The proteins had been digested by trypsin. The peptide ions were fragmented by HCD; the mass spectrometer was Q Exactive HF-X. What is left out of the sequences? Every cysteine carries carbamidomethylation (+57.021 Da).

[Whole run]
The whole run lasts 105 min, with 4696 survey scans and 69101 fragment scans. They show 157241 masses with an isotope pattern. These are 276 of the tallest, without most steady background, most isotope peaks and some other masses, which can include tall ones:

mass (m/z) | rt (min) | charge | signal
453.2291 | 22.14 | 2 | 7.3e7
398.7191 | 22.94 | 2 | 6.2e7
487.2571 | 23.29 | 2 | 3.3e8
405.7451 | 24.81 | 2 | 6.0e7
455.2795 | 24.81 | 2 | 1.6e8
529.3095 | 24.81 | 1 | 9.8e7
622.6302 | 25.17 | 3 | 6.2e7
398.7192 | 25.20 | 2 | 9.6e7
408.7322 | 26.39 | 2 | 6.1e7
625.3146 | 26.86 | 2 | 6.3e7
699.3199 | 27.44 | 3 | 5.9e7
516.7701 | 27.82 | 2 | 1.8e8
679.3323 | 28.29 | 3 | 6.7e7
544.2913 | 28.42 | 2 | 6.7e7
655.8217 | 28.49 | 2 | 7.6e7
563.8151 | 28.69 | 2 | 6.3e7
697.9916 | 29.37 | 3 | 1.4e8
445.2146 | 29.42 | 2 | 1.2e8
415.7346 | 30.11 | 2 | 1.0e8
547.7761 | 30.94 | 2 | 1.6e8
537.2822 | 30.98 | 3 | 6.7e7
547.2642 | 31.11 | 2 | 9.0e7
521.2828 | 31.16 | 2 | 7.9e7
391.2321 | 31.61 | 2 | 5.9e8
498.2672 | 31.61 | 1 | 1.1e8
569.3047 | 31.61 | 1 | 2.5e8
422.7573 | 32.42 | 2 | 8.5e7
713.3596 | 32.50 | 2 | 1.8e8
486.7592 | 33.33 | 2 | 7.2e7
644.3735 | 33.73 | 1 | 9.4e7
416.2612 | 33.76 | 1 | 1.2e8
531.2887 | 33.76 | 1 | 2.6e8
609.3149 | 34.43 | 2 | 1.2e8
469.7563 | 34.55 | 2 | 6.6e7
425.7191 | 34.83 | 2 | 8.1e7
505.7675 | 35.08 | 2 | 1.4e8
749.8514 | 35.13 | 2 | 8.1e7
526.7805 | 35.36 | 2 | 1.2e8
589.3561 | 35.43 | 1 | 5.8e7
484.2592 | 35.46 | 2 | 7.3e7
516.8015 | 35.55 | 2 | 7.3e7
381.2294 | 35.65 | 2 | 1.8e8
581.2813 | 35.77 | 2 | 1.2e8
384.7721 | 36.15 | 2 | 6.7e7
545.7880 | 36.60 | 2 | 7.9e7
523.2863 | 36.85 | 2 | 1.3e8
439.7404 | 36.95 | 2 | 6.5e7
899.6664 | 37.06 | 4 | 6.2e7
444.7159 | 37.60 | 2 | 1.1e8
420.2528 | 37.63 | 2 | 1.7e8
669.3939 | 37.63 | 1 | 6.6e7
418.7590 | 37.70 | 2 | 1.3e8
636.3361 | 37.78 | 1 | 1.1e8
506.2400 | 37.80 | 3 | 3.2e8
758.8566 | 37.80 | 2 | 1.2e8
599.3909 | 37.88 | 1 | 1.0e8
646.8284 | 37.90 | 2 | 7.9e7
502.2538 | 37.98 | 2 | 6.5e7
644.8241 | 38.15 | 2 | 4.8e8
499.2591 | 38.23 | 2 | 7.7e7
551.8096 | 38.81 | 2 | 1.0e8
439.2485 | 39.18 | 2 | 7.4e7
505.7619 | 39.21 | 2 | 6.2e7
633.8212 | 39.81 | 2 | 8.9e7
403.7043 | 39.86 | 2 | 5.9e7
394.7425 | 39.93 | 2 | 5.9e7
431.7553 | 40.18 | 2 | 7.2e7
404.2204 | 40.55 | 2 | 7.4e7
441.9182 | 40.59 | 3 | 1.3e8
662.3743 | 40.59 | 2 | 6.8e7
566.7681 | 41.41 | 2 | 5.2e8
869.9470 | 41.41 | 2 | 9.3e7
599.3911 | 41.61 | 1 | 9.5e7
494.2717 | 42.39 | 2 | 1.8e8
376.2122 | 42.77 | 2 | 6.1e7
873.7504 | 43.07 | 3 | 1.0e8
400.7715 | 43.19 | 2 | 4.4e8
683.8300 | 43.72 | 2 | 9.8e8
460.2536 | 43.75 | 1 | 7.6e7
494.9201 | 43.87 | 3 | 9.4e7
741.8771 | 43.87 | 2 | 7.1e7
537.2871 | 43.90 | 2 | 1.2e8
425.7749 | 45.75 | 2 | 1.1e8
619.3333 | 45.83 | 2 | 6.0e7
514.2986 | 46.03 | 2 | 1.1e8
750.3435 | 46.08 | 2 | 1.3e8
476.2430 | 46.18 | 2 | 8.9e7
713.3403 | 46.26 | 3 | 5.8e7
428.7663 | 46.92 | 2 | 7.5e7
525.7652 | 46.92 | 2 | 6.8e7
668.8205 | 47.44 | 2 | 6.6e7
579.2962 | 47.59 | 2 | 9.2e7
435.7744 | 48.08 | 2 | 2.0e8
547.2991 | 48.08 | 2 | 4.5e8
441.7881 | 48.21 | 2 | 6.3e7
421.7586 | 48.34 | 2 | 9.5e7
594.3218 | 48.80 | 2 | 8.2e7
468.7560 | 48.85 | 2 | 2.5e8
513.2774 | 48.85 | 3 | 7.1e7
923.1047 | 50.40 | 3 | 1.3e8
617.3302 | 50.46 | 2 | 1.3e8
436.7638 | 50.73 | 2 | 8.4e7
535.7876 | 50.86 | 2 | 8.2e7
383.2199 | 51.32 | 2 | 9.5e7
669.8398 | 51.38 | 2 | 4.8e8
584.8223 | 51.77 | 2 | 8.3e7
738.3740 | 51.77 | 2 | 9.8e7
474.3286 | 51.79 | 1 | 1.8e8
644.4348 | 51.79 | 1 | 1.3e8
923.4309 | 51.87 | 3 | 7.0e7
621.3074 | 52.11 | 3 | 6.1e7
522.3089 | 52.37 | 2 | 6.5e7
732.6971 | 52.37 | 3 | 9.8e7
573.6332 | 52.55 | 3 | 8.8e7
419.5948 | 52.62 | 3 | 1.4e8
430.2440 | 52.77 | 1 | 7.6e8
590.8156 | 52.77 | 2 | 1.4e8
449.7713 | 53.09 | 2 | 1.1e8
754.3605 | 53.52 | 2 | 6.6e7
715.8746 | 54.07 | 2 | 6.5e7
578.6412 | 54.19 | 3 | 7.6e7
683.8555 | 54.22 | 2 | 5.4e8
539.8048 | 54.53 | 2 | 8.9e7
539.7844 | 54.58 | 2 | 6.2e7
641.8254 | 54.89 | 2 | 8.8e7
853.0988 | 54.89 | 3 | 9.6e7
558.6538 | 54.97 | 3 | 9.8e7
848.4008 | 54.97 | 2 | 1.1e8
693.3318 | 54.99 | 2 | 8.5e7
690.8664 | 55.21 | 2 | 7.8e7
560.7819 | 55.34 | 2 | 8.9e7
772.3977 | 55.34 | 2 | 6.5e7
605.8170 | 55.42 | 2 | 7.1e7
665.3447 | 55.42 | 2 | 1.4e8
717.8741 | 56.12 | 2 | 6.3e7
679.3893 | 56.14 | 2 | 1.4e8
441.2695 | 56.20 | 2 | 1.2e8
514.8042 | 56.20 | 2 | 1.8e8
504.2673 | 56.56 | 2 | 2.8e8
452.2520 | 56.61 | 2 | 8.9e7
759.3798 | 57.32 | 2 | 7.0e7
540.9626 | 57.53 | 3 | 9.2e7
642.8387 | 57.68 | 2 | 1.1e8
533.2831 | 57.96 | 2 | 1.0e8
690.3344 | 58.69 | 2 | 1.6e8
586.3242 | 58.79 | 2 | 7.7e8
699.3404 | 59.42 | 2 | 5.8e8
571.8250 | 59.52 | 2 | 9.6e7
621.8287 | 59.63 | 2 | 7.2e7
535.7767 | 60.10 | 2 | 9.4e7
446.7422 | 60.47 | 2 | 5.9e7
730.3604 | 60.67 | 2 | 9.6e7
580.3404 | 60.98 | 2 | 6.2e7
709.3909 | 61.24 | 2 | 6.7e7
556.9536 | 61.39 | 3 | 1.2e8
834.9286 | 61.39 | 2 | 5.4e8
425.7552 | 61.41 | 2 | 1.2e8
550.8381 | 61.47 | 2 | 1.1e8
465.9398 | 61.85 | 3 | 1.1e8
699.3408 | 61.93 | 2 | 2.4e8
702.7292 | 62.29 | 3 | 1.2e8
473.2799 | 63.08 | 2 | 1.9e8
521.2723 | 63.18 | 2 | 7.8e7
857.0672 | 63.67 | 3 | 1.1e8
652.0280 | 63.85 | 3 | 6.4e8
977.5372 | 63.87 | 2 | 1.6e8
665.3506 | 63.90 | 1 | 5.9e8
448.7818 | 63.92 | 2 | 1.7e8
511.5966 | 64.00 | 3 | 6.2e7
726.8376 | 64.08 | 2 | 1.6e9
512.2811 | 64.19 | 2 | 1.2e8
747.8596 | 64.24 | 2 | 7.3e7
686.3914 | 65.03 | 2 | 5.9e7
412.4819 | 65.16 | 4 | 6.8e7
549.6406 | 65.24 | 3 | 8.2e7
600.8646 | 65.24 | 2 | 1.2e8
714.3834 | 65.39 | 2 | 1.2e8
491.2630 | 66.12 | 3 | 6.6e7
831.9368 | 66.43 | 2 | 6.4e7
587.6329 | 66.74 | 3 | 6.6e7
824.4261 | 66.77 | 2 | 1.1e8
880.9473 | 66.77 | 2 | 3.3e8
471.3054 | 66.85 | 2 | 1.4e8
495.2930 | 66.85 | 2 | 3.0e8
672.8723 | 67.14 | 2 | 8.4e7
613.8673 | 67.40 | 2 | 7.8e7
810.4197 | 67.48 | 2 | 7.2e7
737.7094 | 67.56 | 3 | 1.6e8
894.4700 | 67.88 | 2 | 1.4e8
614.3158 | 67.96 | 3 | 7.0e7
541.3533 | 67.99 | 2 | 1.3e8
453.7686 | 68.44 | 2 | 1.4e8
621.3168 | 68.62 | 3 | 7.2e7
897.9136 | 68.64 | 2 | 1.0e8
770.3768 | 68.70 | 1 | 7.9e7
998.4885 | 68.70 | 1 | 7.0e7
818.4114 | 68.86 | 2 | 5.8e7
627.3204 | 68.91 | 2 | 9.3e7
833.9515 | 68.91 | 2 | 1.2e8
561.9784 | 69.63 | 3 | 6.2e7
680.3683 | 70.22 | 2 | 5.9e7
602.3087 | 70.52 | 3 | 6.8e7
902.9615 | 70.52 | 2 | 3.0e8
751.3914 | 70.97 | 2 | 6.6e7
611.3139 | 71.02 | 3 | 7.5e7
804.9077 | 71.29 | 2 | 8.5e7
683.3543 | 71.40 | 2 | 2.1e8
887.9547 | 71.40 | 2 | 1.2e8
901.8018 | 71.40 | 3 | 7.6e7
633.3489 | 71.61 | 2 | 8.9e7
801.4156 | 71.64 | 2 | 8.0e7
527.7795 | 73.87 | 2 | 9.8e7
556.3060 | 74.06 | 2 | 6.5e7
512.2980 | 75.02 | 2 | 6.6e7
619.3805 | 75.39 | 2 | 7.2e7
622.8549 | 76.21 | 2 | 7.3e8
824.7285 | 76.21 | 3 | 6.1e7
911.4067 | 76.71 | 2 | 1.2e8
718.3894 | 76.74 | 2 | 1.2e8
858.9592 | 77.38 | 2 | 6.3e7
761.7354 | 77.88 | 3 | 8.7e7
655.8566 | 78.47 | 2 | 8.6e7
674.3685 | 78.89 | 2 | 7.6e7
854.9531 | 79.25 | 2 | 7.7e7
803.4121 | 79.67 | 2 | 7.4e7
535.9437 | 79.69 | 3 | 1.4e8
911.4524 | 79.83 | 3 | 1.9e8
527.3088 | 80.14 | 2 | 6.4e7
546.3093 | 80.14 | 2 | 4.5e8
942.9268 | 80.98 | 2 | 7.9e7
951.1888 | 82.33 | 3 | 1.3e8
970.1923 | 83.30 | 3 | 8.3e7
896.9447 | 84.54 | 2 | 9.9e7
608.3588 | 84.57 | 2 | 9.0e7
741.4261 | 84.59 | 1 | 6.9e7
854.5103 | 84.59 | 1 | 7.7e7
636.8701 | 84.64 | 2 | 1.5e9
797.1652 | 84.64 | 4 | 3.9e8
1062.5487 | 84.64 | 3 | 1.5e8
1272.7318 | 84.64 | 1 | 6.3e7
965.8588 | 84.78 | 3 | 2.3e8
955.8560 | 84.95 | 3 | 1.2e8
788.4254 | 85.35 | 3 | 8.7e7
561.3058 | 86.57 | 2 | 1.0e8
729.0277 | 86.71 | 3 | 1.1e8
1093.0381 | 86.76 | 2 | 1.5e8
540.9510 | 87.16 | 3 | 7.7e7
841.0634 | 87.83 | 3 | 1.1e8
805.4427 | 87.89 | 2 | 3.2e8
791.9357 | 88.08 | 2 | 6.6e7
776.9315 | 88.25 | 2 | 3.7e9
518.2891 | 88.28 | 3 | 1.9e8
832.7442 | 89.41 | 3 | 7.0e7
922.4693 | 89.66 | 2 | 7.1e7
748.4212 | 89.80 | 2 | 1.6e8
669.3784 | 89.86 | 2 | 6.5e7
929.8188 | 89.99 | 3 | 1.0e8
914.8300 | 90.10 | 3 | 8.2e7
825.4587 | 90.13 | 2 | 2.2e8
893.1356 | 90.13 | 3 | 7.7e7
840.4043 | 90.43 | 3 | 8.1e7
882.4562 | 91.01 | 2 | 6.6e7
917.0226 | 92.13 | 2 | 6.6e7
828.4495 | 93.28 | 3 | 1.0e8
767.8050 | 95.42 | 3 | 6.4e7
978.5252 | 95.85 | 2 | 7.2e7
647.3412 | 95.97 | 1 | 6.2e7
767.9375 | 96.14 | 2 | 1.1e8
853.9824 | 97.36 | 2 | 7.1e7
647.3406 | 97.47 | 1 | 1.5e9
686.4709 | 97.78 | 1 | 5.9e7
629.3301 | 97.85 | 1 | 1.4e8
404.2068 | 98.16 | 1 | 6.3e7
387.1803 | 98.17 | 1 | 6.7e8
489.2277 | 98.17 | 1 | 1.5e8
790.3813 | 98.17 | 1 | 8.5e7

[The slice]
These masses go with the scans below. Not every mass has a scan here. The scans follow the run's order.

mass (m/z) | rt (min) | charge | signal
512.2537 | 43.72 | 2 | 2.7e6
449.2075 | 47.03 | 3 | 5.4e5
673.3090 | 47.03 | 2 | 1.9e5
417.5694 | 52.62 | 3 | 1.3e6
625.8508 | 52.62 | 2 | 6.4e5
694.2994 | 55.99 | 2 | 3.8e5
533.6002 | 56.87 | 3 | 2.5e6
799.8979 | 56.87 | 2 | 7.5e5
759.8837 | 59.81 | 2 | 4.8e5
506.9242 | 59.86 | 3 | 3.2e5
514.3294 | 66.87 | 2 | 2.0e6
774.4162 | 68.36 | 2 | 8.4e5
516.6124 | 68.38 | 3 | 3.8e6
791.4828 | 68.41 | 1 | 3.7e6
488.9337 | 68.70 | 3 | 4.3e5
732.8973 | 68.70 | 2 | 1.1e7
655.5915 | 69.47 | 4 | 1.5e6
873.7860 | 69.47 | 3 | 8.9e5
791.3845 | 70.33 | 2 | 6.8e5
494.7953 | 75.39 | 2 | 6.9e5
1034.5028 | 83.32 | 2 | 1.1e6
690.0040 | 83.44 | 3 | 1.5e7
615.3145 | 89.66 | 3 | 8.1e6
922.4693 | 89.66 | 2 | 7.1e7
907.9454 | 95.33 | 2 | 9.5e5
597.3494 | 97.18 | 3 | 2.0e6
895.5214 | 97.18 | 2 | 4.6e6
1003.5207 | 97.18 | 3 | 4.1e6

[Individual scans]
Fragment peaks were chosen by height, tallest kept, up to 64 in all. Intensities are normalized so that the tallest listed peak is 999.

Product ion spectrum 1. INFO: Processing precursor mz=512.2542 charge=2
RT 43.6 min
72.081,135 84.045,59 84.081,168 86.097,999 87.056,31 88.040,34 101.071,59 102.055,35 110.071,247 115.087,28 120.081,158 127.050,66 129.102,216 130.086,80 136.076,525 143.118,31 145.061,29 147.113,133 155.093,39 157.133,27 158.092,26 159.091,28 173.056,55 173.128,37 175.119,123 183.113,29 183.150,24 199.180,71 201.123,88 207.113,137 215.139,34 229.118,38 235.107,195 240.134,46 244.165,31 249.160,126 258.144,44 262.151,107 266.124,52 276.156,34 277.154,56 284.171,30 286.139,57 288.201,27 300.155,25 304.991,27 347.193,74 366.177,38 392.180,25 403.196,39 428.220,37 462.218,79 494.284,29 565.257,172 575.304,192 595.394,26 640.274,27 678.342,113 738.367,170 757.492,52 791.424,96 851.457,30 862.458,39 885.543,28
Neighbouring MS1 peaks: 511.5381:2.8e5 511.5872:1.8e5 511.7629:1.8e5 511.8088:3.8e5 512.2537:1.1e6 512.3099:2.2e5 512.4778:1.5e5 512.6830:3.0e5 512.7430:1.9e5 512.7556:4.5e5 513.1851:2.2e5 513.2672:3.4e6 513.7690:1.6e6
Ions assigned: 84.05 is imm. E-H2O; 84.08 is imm. K-NH3; 86.10 is imm. L/I; 88.04 is imm. D; 102.06 is imm. E; 129.10 is y(1)-H2O; 130.09 is y(1)-NH3; 136.08 is imm. Y; 145.06 is a(2); 147.11 is y(1); 173.06 is b(2); 201.12 is internal-DL-CO; 229.12 is internal-DL; 249.16 is internal-LY-CO; 258.14 is a(3); 276.16 is y(2); 277.15 is internal-LY; 286.14 is b(3); 300.16 is internal-IDA; 347.19 is y(3); 392.18 is internal-DLY; 462.22 is y(4); 575.30 is y(5); 738.37 is y(6); 851.46 is y(7)
Leading candidate: GDLYIDAEK - 99%

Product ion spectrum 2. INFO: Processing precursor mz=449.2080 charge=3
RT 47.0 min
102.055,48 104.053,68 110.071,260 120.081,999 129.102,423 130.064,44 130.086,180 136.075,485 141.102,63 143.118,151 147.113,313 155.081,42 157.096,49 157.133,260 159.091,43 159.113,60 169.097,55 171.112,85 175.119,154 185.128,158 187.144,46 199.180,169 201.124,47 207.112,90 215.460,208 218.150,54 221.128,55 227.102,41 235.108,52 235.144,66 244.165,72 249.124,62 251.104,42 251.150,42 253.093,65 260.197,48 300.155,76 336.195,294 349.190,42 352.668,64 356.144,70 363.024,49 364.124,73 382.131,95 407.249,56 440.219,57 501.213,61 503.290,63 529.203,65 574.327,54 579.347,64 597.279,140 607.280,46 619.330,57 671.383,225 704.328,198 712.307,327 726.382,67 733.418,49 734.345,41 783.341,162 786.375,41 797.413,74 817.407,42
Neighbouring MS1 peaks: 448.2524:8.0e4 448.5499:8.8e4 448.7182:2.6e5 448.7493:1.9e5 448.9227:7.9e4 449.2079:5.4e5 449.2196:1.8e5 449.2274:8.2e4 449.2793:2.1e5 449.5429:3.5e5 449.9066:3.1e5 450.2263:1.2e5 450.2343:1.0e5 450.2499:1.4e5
Ions assigned: 102.06 is imm. E; 104.05 is imm. M; 110.07 is imm. H; 120.08 is imm. F; 129.10 is y(1)-H2O; 130.09 is y(1)-NH3; 147.11 is y(1); 201.12 is y(2)-NH3; 218.15 is y(2); 249.12 is a(2); 349.19 is y(3); 352.67 is y(6)^2; 356.14 is internal-PEE; 529.20 is b(4); 607.28 is y(5); 704.33 is y(6); 817.41 is y(7)
Leading candidate: FEDHLPEEMAK - 99%

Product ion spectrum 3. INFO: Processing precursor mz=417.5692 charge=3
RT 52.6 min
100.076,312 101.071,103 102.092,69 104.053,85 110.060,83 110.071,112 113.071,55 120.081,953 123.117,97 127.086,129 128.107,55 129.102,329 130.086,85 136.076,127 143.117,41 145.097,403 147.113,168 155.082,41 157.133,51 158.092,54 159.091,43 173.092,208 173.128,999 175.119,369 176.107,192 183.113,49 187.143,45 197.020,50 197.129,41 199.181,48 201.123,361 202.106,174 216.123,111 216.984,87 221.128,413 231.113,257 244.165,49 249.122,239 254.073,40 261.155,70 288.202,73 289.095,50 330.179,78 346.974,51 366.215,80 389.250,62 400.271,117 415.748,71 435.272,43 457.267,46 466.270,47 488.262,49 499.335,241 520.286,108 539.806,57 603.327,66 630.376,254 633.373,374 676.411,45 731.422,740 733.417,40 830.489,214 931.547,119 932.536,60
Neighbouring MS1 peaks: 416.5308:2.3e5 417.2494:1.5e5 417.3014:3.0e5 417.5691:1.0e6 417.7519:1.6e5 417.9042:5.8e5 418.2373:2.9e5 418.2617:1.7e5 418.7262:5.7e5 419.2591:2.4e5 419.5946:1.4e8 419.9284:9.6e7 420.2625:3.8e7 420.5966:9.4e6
Ions assigned: 104.05 is imm. M; 120.08 is imm. F; 129.10 is y(1)-H2O; 130.09 is y(1)-NH3; 145.10 is a(2); 147.11 is y(1); 155.08 is b(2)-H2O; 173.09 is b(2); 244.17 is y(2); 366.22 is y(6)^2; 400.27 is y(3); 415.75 is y(7)^2; 457.27 is y(8)-H2O^2; 466.27 is y(8)^2; 488.26 is internal-TMVR; 499.34 is y(4); 539.81 is y(9)^2; 630.38 is y(5); 731.42 is y(6); 830.49 is y(7); 931.55 is y(8)
Leading candidate: ATFTVTMVRPK - 99%

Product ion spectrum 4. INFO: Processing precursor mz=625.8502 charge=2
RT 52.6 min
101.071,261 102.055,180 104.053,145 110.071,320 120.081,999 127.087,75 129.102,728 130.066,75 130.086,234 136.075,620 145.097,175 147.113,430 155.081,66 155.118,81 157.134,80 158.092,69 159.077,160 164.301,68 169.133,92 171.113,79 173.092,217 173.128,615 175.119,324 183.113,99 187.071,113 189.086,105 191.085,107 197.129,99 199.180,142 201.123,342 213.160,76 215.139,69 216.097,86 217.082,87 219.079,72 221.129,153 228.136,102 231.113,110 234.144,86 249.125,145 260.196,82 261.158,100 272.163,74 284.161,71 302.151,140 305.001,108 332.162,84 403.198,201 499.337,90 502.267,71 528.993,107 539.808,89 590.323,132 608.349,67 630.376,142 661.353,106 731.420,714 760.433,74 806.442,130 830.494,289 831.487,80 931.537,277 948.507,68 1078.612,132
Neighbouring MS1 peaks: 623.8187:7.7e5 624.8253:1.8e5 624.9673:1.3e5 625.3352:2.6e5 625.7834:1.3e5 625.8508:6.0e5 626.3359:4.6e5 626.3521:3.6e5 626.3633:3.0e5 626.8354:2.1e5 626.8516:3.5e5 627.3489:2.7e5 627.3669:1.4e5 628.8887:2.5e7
Same neutral mass as scan 3, at another charge and at about the same time. The peaks in common include scan 3's b(2), y(1), y(4), y(5), y(6), y(7), y(8) and y(9)^2.
Ions assigned: 104.05 is imm. M; 120.08 is imm. F; 129.10 is y(1)-H2O; 130.09 is y(1)-NH3; 145.10 is a(2); 147.11 is y(1); 155.08 is b(2)-H2O; 173.09 is b(2); 302.15 is b(3)-H2O; 332.16 is internal-VTM; 403.20 is b(4)-H2O; 499.34 is y(4); 502.27 is b(5)-H2O; 539.81 is y(9)^2; 590.32 is y(10)^2; 630.38 is y(5); 731.42 is y(6); 830.49 is y(7); 931.54 is y(8); 1078.61 is y(9)
Leading candidate: ATFTVTMVRPK - 99%

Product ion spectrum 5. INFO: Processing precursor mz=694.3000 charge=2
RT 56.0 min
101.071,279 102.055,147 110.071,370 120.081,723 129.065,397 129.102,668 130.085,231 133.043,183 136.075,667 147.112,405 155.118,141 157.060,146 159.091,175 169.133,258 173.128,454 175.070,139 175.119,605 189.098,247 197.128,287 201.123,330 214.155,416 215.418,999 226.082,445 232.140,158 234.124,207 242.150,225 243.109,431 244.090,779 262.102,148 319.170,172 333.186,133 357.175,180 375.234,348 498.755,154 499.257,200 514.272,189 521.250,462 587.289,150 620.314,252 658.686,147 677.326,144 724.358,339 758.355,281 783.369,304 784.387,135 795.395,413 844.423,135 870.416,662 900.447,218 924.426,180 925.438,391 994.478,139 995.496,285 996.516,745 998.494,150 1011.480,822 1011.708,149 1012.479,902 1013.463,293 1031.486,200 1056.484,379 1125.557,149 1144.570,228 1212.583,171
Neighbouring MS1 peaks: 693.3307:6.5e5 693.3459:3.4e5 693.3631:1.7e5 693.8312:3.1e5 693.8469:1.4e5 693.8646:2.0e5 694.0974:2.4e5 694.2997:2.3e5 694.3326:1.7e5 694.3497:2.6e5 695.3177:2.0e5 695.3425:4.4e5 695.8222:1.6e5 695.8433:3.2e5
Ions assigned: 133.04 is imm. C(cam); 136.08 is imm. Y; 159.09 is imm. W; 175.12 is y(1); 232.14 is y(2); 333.19 is y(3); 521.25 is y(5); 620.31 is y(6); 783.37 is y(7); 870.42 is y(8); 1056.48 is y(9)
Leading candidate: GGGCWSYVGMTGR - 99%

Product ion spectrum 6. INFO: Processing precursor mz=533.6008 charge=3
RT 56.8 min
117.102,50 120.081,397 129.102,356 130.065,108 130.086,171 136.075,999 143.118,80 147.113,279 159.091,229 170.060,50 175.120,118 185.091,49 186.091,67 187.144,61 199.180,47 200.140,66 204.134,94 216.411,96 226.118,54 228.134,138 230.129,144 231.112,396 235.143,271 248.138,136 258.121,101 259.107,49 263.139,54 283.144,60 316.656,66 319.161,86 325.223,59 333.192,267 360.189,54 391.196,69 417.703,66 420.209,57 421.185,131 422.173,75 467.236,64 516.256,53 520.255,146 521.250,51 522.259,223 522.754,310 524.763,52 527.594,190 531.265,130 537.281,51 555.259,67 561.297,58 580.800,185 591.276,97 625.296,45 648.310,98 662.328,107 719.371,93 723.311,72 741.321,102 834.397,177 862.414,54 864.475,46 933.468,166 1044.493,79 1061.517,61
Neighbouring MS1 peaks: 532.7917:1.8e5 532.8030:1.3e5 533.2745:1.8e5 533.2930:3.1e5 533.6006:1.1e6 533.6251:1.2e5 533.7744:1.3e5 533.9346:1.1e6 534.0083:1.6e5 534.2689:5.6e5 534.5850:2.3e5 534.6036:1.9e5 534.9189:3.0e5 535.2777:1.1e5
Ions assigned: 120.08 is imm. F; 129.10 is y(1)-H2O; 130.09 is y(1)-NH3; 136.08 is imm. Y; 147.11 is y(1); 159.09 is imm. W; 200.14 is internal-VQ-CO; 228.13 is internal-VQ; 235.14 is internal-YV-CO; 248.14 is a(2); 258.12 is b(2)-H2O; 259.11 is b(2)-NH3; 263.14 is internal-YV; 333.19 is y(2); 360.19 is y(5)^2; 391.20 is internal-YVQ; 417.70 is y(6)^2; 421.19 is b(3)-H2O; 422.17 is b(3)-NH3; 467.24 is y(7)^2; 520.26 is b(4)-H2O; 522.26 is y(8)-H2O^2; 522.75 is y(8)-NH3^2; 527.59 is prec-H2O^3; 531.27 is y(8)^2; 580.80 is y(9)^2; 591.28 is y(4); 648.31 is b(5)-H2O; 662.33 is y(10)^2; 719.37 is y(5); 834.40 is y(6); 862.41 is b(7)-H2O; 933.47 is y(7); 1044.49 is y(8)-NH3; 1061.52 is y(8)
Leading candidate: QFYVQVDKEEWK - 99%

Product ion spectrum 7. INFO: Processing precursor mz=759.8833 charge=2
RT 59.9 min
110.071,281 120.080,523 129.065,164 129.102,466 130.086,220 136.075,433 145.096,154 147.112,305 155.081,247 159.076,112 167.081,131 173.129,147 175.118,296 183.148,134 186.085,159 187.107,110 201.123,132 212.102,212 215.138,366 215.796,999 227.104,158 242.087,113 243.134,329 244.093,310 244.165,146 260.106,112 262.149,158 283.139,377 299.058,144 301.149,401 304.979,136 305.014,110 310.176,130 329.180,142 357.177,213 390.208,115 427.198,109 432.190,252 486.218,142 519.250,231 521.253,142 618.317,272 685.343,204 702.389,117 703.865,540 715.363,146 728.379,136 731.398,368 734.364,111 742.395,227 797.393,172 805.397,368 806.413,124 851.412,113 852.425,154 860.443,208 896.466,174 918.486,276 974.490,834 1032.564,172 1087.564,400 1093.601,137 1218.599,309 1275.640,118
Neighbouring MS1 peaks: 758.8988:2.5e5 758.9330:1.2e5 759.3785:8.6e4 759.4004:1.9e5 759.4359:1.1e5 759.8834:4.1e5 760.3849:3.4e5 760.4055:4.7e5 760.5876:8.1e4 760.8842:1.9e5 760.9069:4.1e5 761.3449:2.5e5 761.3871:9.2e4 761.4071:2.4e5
Ions assigned: 145.10 is a(2); 155.08 is b(2)-H2O; 175.12 is y(1); 262.15 is y(2); 283.14 is b(3)-H2O; 301.15 is b(3); 357.18 is internal-INE; 390.21 is y(3); 432.19 is b(4); 519.25 is y(4); 618.32 is y(5); 715.36 is y(12)-H2O^2; 731.40 is y(6); 860.44 is y(7); 974.49 is y(8); 1087.56 is y(9); 1218.60 is y(10)
Leading candidate: ATQMINEIVEQSR - 99%

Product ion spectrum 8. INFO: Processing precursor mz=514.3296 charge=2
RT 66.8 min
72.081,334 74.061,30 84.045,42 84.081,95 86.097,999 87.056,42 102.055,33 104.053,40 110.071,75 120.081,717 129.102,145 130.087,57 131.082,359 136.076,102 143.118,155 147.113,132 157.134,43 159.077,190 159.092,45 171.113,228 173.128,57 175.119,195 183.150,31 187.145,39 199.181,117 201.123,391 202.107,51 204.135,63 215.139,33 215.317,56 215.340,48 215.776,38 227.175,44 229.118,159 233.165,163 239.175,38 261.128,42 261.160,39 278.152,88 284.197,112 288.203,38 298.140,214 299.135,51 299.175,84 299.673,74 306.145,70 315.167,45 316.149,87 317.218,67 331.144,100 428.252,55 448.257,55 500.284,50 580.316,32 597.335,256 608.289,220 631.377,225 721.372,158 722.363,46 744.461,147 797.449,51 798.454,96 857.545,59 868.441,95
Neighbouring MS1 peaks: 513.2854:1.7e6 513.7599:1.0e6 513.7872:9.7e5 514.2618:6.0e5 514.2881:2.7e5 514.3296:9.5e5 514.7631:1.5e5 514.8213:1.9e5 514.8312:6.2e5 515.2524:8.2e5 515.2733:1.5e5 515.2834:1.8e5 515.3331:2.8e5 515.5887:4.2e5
Ions assigned: 72.08 is imm. V; 84.08 is imm. K-NH3; 86.10 is imm. L/I; 129.10 is y(1)-H2O; 130.09 is y(1)-NH3; 143.12 is a(2); 147.11 is y(1); 171.11 is b(2); 204.14 is y(2); 284.20 is b(3); 315.17 is internal-IGSG; 317.22 is y(3); 631.38 is y(7); 744.46 is y(8); 857.55 is y(9)
Leading candidate: VAIIGSGLIGK - 99%
Probable co-eluting peptide: SAFLCGIMK, charge 2, m/z 513.76; its peaks: 159.08 is b(2); 278.15 is y(2); 306.15 is b(3); 448.26 is y(4); 608.29 is y(5); 721.37 is y(6); 868.44 is y(7)

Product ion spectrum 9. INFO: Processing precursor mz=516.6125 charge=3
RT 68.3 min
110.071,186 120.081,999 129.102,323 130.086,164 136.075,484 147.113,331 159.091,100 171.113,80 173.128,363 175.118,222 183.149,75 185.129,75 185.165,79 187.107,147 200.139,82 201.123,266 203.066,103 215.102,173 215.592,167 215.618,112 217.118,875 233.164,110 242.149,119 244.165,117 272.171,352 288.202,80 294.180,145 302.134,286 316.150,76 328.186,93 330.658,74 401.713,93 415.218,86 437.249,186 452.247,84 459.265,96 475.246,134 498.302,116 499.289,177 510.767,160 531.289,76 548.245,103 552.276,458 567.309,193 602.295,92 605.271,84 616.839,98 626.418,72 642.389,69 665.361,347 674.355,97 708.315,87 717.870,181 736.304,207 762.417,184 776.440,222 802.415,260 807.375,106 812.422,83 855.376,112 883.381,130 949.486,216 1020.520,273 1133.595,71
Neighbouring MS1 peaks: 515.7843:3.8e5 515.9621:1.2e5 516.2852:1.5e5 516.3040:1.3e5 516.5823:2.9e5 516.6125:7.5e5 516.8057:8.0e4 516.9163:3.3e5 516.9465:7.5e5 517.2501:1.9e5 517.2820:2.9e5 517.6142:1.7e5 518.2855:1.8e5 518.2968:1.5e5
Ions assigned: 110.07 is imm. H; 120.08 is imm. F; 129.10 is y(1)-H2O; 130.09 is y(1)-NH3; 147.11 is y(1); 173.13 is a(2); 185.13 is internal-LA; 187.11 is internal-VS; 201.12 is b(2); 203.07 is internal-SD; 215.10 is internal-DV; 294.18 is y(2); 302.13 is internal-SDV; 316.15 is b(3); 328.19 is internal-DVL; 401.71 is y(7)^2; 415.22 is b(4); 452.25 is y(4); 475.25 is y(8)^2; 510.77 is y(9)^2; 567.31 is y(10)^2; 616.84 is y(11)^2; 665.36 is y(6); 674.36 is y(12)^2; 717.87 is y(13)^2; 802.42 is y(7); 949.49 is y(8); 1020.52 is y(9); 1133.60 is y(10)
Leading candidate: ISDVLAFHNVSAFK - 99%

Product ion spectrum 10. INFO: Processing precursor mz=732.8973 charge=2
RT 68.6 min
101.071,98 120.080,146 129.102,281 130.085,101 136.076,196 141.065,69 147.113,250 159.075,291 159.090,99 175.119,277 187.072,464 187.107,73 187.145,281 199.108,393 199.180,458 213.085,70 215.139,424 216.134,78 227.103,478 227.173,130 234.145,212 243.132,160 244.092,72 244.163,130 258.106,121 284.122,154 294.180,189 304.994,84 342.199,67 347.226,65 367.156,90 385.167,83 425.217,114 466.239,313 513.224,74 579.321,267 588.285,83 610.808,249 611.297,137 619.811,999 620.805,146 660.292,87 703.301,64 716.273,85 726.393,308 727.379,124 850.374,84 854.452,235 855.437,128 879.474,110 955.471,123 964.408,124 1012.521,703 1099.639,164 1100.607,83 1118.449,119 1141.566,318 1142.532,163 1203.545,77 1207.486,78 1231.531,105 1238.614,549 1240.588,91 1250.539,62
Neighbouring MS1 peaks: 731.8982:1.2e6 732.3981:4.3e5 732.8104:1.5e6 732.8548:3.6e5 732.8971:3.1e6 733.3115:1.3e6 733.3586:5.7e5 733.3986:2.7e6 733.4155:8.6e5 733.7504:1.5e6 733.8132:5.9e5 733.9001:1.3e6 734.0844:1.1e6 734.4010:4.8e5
Ions assigned: 101.07 is imm. Q; 120.08 is imm. F; 136.08 is imm. Y; 141.07 is internal-GT-H2O; 159.08 is internal-GT; 175.12 is y(1); 187.07 is internal-EG; 199.11 is internal-PE-CO; 199.18 is a(2); 227.10 is internal-PE; 227.17 is b(2); 284.12 is internal-PEG; 466.24 is y(4); 579.32 is y(5); 610.81 is y(11)-H2O^2; 611.30 is y(11)-NH3^2; 619.81 is y(11)^2; 726.39 is y(6); 854.45 is y(7); 1012.52 is y(9); 1141.57 is y(10); 1238.61 is y(11)
Leading candidate: LLPEGTQFIGYAR - 99%

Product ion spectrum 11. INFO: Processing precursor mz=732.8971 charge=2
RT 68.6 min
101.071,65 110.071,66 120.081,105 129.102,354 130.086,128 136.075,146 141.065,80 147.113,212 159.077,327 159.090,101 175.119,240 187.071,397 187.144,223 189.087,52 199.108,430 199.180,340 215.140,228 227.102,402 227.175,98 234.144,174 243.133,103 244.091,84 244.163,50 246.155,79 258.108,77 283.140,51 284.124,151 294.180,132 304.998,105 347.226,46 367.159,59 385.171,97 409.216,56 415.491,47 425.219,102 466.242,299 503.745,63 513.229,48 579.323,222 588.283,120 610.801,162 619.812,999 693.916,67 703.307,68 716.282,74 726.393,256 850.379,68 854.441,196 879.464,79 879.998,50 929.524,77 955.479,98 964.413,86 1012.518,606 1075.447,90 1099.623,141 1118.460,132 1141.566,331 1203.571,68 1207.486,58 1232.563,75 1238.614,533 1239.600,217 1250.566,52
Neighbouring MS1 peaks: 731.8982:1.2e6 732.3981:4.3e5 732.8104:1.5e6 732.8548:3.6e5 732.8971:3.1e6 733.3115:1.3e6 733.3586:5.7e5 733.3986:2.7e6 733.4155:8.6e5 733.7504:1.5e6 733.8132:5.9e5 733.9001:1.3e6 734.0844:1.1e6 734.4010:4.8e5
Same precursor as scan 10 and at about the same time. Shared peaks include scan 10's y(4), y(5), y(6), y(7), y(9), y(10), y(11) and y(11)^2.
Ions assigned: 101.07 is imm. Q; 120.08 is imm. F; 136.08 is imm. Y; 141.07 is internal-GT-H2O; 159.08 is internal-GT; 175.12 is y(1); 187.07 is internal-EG; 199.11 is internal-PE-CO; 199.18 is a(2); 227.10 is internal-PE; 227.18 is b(2); 246.16 is y(2); 284.12 is internal-PEG; 385.17 is internal-PEGT; 409.22 is y(3); 466.24 is y(4); 513.23 is internal-PEGTQ; 579.32 is y(5); 610.80 is y(11)-H2O^2; 619.81 is y(11)^2; 726.39 is y(6); 854.44 is y(7); 1012.52 is y(9); 1141.57 is y(10); 1238.61 is y(11)
Leading candidate: LLPEGTQFIGYAR - 99%

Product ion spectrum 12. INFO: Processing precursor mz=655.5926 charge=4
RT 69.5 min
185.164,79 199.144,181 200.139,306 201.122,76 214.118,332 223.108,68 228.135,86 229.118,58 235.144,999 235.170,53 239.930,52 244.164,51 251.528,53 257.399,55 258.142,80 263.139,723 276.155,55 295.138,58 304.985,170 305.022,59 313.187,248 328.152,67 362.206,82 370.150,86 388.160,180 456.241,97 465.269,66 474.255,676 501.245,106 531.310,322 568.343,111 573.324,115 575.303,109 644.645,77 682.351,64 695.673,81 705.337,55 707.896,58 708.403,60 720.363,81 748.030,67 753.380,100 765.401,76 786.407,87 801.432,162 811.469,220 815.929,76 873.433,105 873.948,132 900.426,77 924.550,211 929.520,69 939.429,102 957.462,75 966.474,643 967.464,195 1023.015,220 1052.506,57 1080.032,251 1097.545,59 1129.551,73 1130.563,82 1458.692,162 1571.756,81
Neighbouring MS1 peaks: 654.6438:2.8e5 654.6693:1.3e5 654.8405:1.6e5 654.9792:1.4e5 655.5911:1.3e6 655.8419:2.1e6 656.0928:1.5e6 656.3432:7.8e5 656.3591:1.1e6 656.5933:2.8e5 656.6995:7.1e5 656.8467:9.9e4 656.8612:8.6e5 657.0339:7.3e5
Ions assigned: no assignments
Leading candidate: unassigned

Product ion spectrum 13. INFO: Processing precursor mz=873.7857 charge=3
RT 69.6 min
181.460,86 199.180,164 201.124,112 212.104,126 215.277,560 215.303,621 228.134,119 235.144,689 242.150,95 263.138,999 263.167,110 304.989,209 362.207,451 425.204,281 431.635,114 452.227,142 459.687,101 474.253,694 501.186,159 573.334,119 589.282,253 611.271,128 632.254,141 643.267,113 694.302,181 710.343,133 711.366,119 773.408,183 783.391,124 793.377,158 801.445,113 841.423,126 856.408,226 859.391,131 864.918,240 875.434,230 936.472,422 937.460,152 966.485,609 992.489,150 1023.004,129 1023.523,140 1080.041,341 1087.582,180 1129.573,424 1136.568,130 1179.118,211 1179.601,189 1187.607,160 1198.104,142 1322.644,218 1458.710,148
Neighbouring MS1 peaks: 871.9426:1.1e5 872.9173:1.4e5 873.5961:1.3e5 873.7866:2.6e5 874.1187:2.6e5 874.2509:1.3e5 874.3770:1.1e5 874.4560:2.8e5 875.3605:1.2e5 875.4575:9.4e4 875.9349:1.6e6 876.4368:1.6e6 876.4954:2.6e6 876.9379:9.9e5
Ions assigned: no assignments
Leading candidate: no peptide assigned

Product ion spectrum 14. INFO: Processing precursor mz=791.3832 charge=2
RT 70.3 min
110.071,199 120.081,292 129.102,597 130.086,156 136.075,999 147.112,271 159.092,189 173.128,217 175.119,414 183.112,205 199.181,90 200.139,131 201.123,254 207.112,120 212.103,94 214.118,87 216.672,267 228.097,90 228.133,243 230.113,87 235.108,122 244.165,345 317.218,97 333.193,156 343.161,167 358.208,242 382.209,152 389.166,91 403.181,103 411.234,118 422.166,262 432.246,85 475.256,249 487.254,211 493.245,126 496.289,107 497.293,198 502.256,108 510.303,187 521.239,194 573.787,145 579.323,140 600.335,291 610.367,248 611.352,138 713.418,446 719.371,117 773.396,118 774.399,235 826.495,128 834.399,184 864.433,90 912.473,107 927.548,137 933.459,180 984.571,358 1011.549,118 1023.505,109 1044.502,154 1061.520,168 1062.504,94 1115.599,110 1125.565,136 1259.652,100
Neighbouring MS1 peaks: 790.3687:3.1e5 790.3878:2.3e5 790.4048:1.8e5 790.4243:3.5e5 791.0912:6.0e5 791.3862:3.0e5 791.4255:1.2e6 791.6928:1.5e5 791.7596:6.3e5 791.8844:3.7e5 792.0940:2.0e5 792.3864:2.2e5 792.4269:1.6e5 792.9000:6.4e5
Compared with scan 6, the neutral mass is about 17.03 Da lighter. Shared peaks include scan 6's y(1), y(2), y(5), y(6), y(7) and y(8).
Ions assigned: 120.08 is imm. F; 129.10 is y(1)-H2O; 130.09 is y(1)-NH3; 136.08 is imm. Y; 147.11 is y(1); 159.09 is imm. W; 333.19 is y(2); 343.16 is internal-QVD; 422.17 is b(3); 493.25 is a(4); 521.24 is b(4); 719.37 is y(5); 834.40 is y(6); 933.46 is y(7); 1044.50 is y(8)-NH3; 1061.52 is y(8)
Leading candidate: (pyro)-QFYVQVDKEEWK - 99%

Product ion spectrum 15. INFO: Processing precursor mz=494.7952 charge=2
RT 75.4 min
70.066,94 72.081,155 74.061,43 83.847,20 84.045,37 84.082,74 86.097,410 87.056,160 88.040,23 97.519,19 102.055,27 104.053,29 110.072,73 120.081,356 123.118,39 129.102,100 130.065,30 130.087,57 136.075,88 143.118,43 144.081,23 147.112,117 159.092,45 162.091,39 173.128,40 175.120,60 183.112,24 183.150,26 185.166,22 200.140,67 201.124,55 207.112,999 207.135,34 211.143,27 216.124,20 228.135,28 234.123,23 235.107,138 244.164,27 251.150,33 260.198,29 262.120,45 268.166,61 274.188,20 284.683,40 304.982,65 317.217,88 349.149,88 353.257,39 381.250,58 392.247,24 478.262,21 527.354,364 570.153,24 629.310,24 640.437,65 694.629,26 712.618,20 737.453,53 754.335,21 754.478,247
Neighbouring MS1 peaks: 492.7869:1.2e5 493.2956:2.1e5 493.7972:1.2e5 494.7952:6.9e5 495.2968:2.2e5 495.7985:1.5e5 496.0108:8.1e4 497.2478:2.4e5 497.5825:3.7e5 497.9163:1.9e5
Ions assigned: 70.07 is imm. P; 84.08 is imm. K-NH3; 86.10 is imm. L/I; 87.06 is imm. N; 120.08 is imm. F; 129.10 is y(1)-H2O; 130.09 is y(1)-NH3; 147.11 is y(1); 183.15 is internal-LP-CO; 200.14 is internal-NL-CO; 207.11 is a(2); 211.14 is internal-LP; 228.14 is internal-NL; 234.12 is internal-FN-CO; 235.11 is b(2); 260.20 is y(2); 262.12 is internal-FN; 268.17 is internal-PLG; 317.22 is y(3); 349.15 is b(3); 381.25 is internal-LPLG; 527.35 is y(5); 640.44 is y(6); 737.45 is y(7)-NH3; 754.48 is y(7)
Leading candidate: SFNLPLGIK - 99%

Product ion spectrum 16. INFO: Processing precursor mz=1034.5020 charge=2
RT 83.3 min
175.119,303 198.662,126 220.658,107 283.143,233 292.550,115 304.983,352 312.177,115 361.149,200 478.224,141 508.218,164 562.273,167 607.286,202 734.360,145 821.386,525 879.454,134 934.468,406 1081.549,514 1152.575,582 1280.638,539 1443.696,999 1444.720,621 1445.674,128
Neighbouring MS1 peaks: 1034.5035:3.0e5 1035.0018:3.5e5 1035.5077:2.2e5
Ions assigned: 175.12 is y(1); 283.14 is a(2); 312.18 is y(2); 508.22 is b(5)-H2O; 562.27 is y(4); 607.29 is b(6)-H2O; 734.36 is y(6); 821.39 is y(7); 934.47 is y(8); 1081.55 is y(9); 1152.58 is y(10); 1280.64 is y(11); 1443.70 is y(12)
Leading candidate: FYGGTVYQAFLSATSYHR - 99%

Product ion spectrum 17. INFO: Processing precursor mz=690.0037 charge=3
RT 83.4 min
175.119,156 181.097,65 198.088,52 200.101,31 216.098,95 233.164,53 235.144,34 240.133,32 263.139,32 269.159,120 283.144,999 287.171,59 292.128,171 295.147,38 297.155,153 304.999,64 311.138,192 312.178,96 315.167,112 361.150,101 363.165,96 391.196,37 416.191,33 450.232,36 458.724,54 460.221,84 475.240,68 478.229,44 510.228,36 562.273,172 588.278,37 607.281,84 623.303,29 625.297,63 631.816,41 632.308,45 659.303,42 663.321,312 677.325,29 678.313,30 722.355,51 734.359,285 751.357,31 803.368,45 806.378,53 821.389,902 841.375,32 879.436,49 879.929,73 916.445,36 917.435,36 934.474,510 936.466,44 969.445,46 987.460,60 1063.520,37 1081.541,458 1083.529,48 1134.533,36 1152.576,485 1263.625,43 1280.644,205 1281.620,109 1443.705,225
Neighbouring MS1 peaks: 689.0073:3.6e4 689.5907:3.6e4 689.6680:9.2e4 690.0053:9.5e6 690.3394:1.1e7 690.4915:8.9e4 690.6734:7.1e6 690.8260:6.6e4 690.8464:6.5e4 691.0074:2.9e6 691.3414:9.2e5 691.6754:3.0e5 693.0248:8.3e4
The same neutral mass as scan 16, at another charge and at about the same time. Recurring here: that scan's y(4), y(6), y(7), y(8), y(9), y(10), y(11) and y(12).
Ions assigned: 175.12 is y(1); 198.09 is internal-GGT-H2O; 216.10 is internal-GGT; 235.14 is internal-VY-CO; 263.14 is internal-VY; 283.14 is a(2); 292.13 is internal-YQ; 295.15 is y(2)-NH3; 311.14 is b(2); 312.18 is y(2); 315.17 is internal-GGTV; 363.17 is internal-YQA; 391.20 is internal-VYQ; 475.24 is y(3); 562.27 is y(4); 607.28 is b(6)-H2O; 625.30 is b(6); 631.82 is y(11)-H2O^2; 632.31 is y(11)-NH3^2; 663.32 is y(5); 722.36 is y(12)^2; 734.36 is y(6); 821.39 is y(7); 879.44 is y(16)^2; 934.47 is y(8); 969.45 is b(9)-H2O; 987.46 is b(9); 1063.52 is y(9)-H2O; 1081.54 is y(9); 1134.53 is b(10); 1152.58 is y(10); 1263.63 is y(11)-NH3; 1280.64 is y(11); 1443.71 is y(12)
Leading candidate: FYGGTVYQAFLSATSYHR - 99%

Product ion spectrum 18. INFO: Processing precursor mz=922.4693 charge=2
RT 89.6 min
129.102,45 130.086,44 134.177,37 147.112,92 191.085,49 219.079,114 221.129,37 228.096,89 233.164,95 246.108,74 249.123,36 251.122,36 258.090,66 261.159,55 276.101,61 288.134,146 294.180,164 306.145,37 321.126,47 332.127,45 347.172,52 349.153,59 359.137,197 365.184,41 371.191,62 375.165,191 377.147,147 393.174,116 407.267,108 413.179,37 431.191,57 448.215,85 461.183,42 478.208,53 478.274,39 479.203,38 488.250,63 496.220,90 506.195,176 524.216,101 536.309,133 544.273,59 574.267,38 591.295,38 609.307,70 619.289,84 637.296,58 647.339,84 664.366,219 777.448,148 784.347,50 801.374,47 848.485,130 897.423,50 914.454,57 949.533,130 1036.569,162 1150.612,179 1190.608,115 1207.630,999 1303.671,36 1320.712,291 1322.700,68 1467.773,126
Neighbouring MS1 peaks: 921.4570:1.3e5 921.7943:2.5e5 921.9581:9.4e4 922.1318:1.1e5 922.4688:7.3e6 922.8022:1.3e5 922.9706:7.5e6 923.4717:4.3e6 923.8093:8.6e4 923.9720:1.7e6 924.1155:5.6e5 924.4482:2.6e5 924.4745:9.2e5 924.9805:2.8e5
Ions assigned: 129.10 is y(1)-H2O; 130.09 is y(1)-NH3; 147.11 is y(1); 191.09 is a(2); 219.08 is b(2); 221.13 is internal-TF-CO; 228.10 is internal-SGT-H2O; 233.16 is internal-FI-CO; 246.11 is internal-SGT; 249.12 is internal-TF; 258.09 is b(3)-H2O; 261.16 is internal-FI; 276.10 is b(3); 288.13 is internal-GTF-H2O; 294.18 is y(2); 306.15 is internal-GTF; 349.15 is a(4); 359.14 is b(4)-H2O; 371.19 is internal-IQE; 377.15 is b(4); 393.17 is internal-SGTF; 407.27 is y(3); 496.22 is a(5); 524.22 is b(5); 536.31 is y(4); 609.31 is a(6); 619.29 is b(6)-H2O; 637.30 is b(6); 647.34 is y(5)-NH3; 664.37 is y(5); 777.45 is y(6); 848.49 is y(7); 949.53 is y(8); 1036.57 is y(9); 1150.61 is y(10); 1190.61 is y(11)-NH3; 1207.63 is y(11); 1320.71 is y(12); 1467.77 is y(13)
Leading candidate: MSGTFIGNSTAIQELFK - 99%

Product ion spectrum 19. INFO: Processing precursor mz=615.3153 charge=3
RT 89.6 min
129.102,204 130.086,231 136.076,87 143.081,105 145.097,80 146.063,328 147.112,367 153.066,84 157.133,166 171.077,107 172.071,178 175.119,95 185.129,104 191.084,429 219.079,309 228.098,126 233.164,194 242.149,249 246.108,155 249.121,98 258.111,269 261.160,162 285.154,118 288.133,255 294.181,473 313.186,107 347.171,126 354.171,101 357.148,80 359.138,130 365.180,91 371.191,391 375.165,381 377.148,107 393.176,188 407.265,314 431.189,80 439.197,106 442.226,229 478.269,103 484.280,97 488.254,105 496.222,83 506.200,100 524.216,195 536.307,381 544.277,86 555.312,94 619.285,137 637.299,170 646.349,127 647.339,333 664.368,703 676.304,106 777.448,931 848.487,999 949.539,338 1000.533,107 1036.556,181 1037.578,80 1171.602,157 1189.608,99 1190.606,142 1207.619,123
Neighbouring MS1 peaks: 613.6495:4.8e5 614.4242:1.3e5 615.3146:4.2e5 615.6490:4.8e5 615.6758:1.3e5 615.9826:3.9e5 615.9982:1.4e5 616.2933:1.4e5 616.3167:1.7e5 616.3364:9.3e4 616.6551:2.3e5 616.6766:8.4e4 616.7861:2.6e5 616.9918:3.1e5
Same neutral mass as scan 18, at another charge and at about the same time. The peaks in common include scan 18's y(3), y(4), y(5), y(6), y(7), y(8), y(9) and y(11).
Ions assigned: 129.10 is y(1)-H2O; 130.09 is y(1)-NH3; 147.11 is y(1); 157.13 is internal-AI-CO; 172.07 is internal-GN; 185.13 is internal-AI; 191.08 is a(2); 219.08 is b(2); 228.10 is internal-SGT-H2O; 233.16 is internal-FI-CO; 242.15 is internal-IQ; 246.11 is internal-SGT; 249.12 is internal-TF; 261.16 is internal-FI; 285.15 is internal-IGN; 294.18 is y(2); 313.19 is internal-AIQ; 359.14 is b(4)-H2O; 371.19 is internal-IQE; 377.15 is b(4); 393.18 is internal-SGTF; 407.27 is y(3); 442.23 is internal-AIQE; 496.22 is a(5); 524.22 is b(5); 536.31 is y(4); 619.29 is b(6)-H2O; 637.30 is b(6); 646.35 is y(5)-H2O; 647.34 is y(5)-NH3; 664.37 is y(5); 676.30 is b(7)-H2O; 777.45 is y(6); 848.49 is y(7); 949.54 is y(8); 1036.56 is y(9); 1189.61 is y(11)-H2O; 1190.61 is y(11)-NH3; 1207.62 is y(11)
Leading candidate: MSGTFIGNSTAIQELFK - 99%

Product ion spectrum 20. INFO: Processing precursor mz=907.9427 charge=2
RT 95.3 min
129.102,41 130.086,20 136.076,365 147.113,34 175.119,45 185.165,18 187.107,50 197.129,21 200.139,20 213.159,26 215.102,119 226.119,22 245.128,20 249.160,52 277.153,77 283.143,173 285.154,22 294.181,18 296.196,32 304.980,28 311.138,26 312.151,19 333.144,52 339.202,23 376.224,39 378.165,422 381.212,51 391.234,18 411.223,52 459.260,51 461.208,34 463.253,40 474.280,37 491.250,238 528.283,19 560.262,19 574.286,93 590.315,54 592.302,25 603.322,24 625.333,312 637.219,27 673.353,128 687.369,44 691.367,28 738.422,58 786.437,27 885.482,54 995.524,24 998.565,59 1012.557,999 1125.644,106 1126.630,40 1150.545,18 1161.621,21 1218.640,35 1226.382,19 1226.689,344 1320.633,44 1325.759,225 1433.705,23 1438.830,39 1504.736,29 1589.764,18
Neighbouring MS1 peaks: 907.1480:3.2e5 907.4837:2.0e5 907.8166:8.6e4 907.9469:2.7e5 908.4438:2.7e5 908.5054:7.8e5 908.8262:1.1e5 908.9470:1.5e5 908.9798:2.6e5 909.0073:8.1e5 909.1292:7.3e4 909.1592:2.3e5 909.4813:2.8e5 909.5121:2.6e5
Ions assigned: 129.10 is y(1)-H2O; 130.09 is y(1)-NH3; 136.08 is imm. Y; 147.11 is y(1); 277.15 is y(2)-NH3; 283.14 is a(2); 294.18 is y(2); 311.14 is b(2); 381.21 is y(3); 528.28 is y(4); 625.33 is y(5); 637.22 is b(6)-NH3; 738.42 is y(6); 885.48 is y(7); 998.57 is y(8); 1161.62 is y(9); 1218.64 is y(10); 1504.74 is y(13)
Leading candidate: FYDGNGYLFLPFSFK - 99%

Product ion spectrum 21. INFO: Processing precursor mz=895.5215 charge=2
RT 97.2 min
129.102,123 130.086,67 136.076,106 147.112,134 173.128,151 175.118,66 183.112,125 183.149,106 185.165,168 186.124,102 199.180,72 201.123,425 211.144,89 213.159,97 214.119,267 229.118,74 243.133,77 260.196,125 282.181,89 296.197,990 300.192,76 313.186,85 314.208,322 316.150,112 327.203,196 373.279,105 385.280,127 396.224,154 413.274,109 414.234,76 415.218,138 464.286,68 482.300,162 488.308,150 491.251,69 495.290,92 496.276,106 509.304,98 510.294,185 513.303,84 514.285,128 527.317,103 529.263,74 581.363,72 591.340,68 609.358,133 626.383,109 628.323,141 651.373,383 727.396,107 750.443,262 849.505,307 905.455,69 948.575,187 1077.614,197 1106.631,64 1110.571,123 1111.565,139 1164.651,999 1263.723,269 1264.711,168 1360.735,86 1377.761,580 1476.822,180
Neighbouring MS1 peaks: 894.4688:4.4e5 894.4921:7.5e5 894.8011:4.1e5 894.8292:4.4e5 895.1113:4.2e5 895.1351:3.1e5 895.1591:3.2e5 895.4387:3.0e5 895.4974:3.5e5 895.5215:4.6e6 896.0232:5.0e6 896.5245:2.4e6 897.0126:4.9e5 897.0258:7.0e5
Ions assigned: 129.10 is y(1)-H2O; 130.09 is y(1)-NH3; 136.08 is imm. Y; 147.11 is y(1); 173.13 is a(2); 183.11 is b(2)-H2O; 185.17 is internal-LV-CO; 186.12 is internal-VN-CO; 201.12 is b(2); 213.16 is internal-LV; 214.12 is internal-VN; 229.12 is internal-EV; 260.20 is y(2); 282.18 is internal-SLV-H2O; 296.20 is b(3)-H2O; 300.19 is internal-SLV; 313.19 is internal-VNV; 314.21 is b(3); 316.15 is internal-VSE; 327.20 is internal-LVN; 373.28 is y(3); 385.28 is a(4); 413.27 is b(4); 414.23 is internal-SLVN; 415.22 is internal-VSEV; 488.31 is y(4); 491.25 is internal-VYDI; 509.30 is b(5)-H2O; 510.29 is b(5)-NH3; 527.32 is b(5); 609.36 is b(6)-NH3; 626.38 is b(6); 651.37 is y(5); 750.44 is y(6); 849.51 is y(7); 948.58 is y(8); 1077.61 is y(9); 1164.65 is y(10); 1263.72 is y(11); 1360.74 is y(12)-NH3; 1377.76 is y(12); 1476.82 is y(13)
Leading candidate: LSLVNVSEVVVYDIIK - 99%

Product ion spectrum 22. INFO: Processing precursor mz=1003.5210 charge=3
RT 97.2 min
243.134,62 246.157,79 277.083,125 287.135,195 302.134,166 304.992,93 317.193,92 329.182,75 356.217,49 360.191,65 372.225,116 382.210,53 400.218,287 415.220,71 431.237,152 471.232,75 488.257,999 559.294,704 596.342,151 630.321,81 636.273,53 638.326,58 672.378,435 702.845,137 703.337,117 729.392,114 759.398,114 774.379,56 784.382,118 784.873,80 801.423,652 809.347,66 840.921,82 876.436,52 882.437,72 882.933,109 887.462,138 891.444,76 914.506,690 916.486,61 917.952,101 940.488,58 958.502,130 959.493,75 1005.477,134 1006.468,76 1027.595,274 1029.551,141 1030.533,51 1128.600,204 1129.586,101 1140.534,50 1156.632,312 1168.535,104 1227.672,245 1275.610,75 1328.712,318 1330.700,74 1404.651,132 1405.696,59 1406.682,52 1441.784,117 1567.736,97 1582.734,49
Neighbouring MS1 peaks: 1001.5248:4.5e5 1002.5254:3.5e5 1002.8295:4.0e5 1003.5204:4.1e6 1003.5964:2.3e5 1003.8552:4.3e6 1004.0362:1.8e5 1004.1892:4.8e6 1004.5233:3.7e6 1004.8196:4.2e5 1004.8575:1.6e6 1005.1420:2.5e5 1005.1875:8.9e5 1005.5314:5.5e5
Ions assigned: 243.13 is internal-EI; 246.16 is y(2); 277.08 is internal-M(ox)E; 287.14 is internal-ASGA; 302.13 is internal-TAE; 317.19 is y(3); 329.18 is b(4); 356.22 is internal-EIL; 360.19 is internal-PVY; 372.23 is a(5); 382.21 is b(5)-H2O; 400.22 is b(5); 415.22 is internal-LTAE; 431.24 is y(4); 471.23 is y(5)-NH3; 488.26 is y(5); 559.29 is y(6); 596.34 is b(7); 630.32 is internal-PVYQAA; 672.38 is y(7); 759.40 is b(8); 801.42 is y(8); 887.46 is b(9); 914.51 is y(9); 940.49 is b(10)-H2O; 958.50 is b(10); 1027.60 is y(10); 1029.55 is b(11); 1128.60 is b(12); 1156.63 is y(11); 1227.67 is y(12); 1328.71 is y(13); 1441.78 is y(14); 1567.74 is b(15)
Leading candidate: IASGAPVYQAAVM(ox)EYLTAEILELAGNAAR - 99%

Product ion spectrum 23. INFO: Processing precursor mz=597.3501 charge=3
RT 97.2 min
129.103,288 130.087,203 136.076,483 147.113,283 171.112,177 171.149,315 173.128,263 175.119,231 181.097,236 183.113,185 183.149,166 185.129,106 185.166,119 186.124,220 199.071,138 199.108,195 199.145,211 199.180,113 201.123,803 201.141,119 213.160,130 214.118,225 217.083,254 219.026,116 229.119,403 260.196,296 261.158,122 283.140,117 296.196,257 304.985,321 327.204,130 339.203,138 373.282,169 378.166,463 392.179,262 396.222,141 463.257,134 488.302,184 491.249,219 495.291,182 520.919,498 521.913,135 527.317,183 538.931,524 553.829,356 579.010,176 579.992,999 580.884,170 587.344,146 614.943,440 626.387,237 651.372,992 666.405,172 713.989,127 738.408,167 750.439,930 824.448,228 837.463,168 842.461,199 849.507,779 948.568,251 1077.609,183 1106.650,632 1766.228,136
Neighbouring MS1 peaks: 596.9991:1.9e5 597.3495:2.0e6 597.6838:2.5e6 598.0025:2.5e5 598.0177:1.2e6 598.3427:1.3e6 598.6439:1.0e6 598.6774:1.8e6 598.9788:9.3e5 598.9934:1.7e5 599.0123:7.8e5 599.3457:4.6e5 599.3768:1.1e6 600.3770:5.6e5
Same neutral mass as scan 21, in a different charge state and at about the same time. Recurring here: scan 21's y(2), y(3), y(4), y(5), y(6), y(7), y(8) and y(9).
Ions assigned: 129.10 is y(1)-H2O; 130.09 is y(1)-NH3; 136.08 is imm. Y; 147.11 is y(1); 173.13 is a(2); 183.11 is b(2)-H2O; 201.12 is b(2); 260.20 is y(2); 296.20 is b(3)-H2O; 327.20 is internal-LVN; 373.28 is y(3); 378.17 is internal-VYD; 392.18 is internal-YDI; 488.30 is y(4); 491.25 is internal-VYDI; 527.32 is b(5); 626.39 is b(6); 651.37 is y(5); 750.44 is y(6); 824.45 is b(8)-H2O; 842.46 is b(8); 849.51 is y(7); 948.57 is y(8); 1077.61 is y(9)
Leading candidate: LSLVNVSEVVVYDIIK - 99%

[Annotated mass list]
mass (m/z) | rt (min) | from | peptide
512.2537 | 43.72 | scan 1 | GDLYIDAEK
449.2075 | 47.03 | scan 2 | FEDHLPEEMAK
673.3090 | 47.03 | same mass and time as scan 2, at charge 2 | FEDHLPEEMAK
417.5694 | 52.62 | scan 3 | ATFTVTMVRPK
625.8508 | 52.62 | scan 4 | ATFTVTMVRPK
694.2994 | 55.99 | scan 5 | GGGCWSYVGMTGR
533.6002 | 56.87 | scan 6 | QFYVQVDKEEWK
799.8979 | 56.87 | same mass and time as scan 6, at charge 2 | QFYVQVDKEEWK
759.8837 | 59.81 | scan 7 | ATQMINEIVEQSR
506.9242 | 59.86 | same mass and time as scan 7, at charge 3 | ATQMINEIVEQSR
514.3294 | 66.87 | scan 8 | VAIIGSGLIGK
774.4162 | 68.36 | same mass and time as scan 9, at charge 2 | ISDVLAFHNVSAFK
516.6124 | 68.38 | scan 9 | ISDVLAFHNVSAFK
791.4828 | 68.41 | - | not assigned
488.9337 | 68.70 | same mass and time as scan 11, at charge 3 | LLPEGTQFIGYAR
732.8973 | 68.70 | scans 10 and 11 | LLPEGTQFIGYAR
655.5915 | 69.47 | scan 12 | not assigned
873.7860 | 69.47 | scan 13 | not assigned
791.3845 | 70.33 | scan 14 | (pyro)-QFYVQVDKEEWK
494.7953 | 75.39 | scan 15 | SFNLPLGIK
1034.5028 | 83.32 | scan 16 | FYGGTVYQAFLSATSYHR
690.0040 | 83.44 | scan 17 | FYGGTVYQAFLSATSYHR
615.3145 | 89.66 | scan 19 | MSGTFIGNSTAIQELFK
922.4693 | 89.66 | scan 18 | MSGTFIGNSTAIQELFK
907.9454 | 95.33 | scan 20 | FYDGNGYLFLPFSFK
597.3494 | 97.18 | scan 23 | LSLVNVSEVVVYDIIK
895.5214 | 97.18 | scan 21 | LSLVNVSEVVVYDIIK
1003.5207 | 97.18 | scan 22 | IASGAPVYQAAVM(ox)EYLTAEILELAGNAAR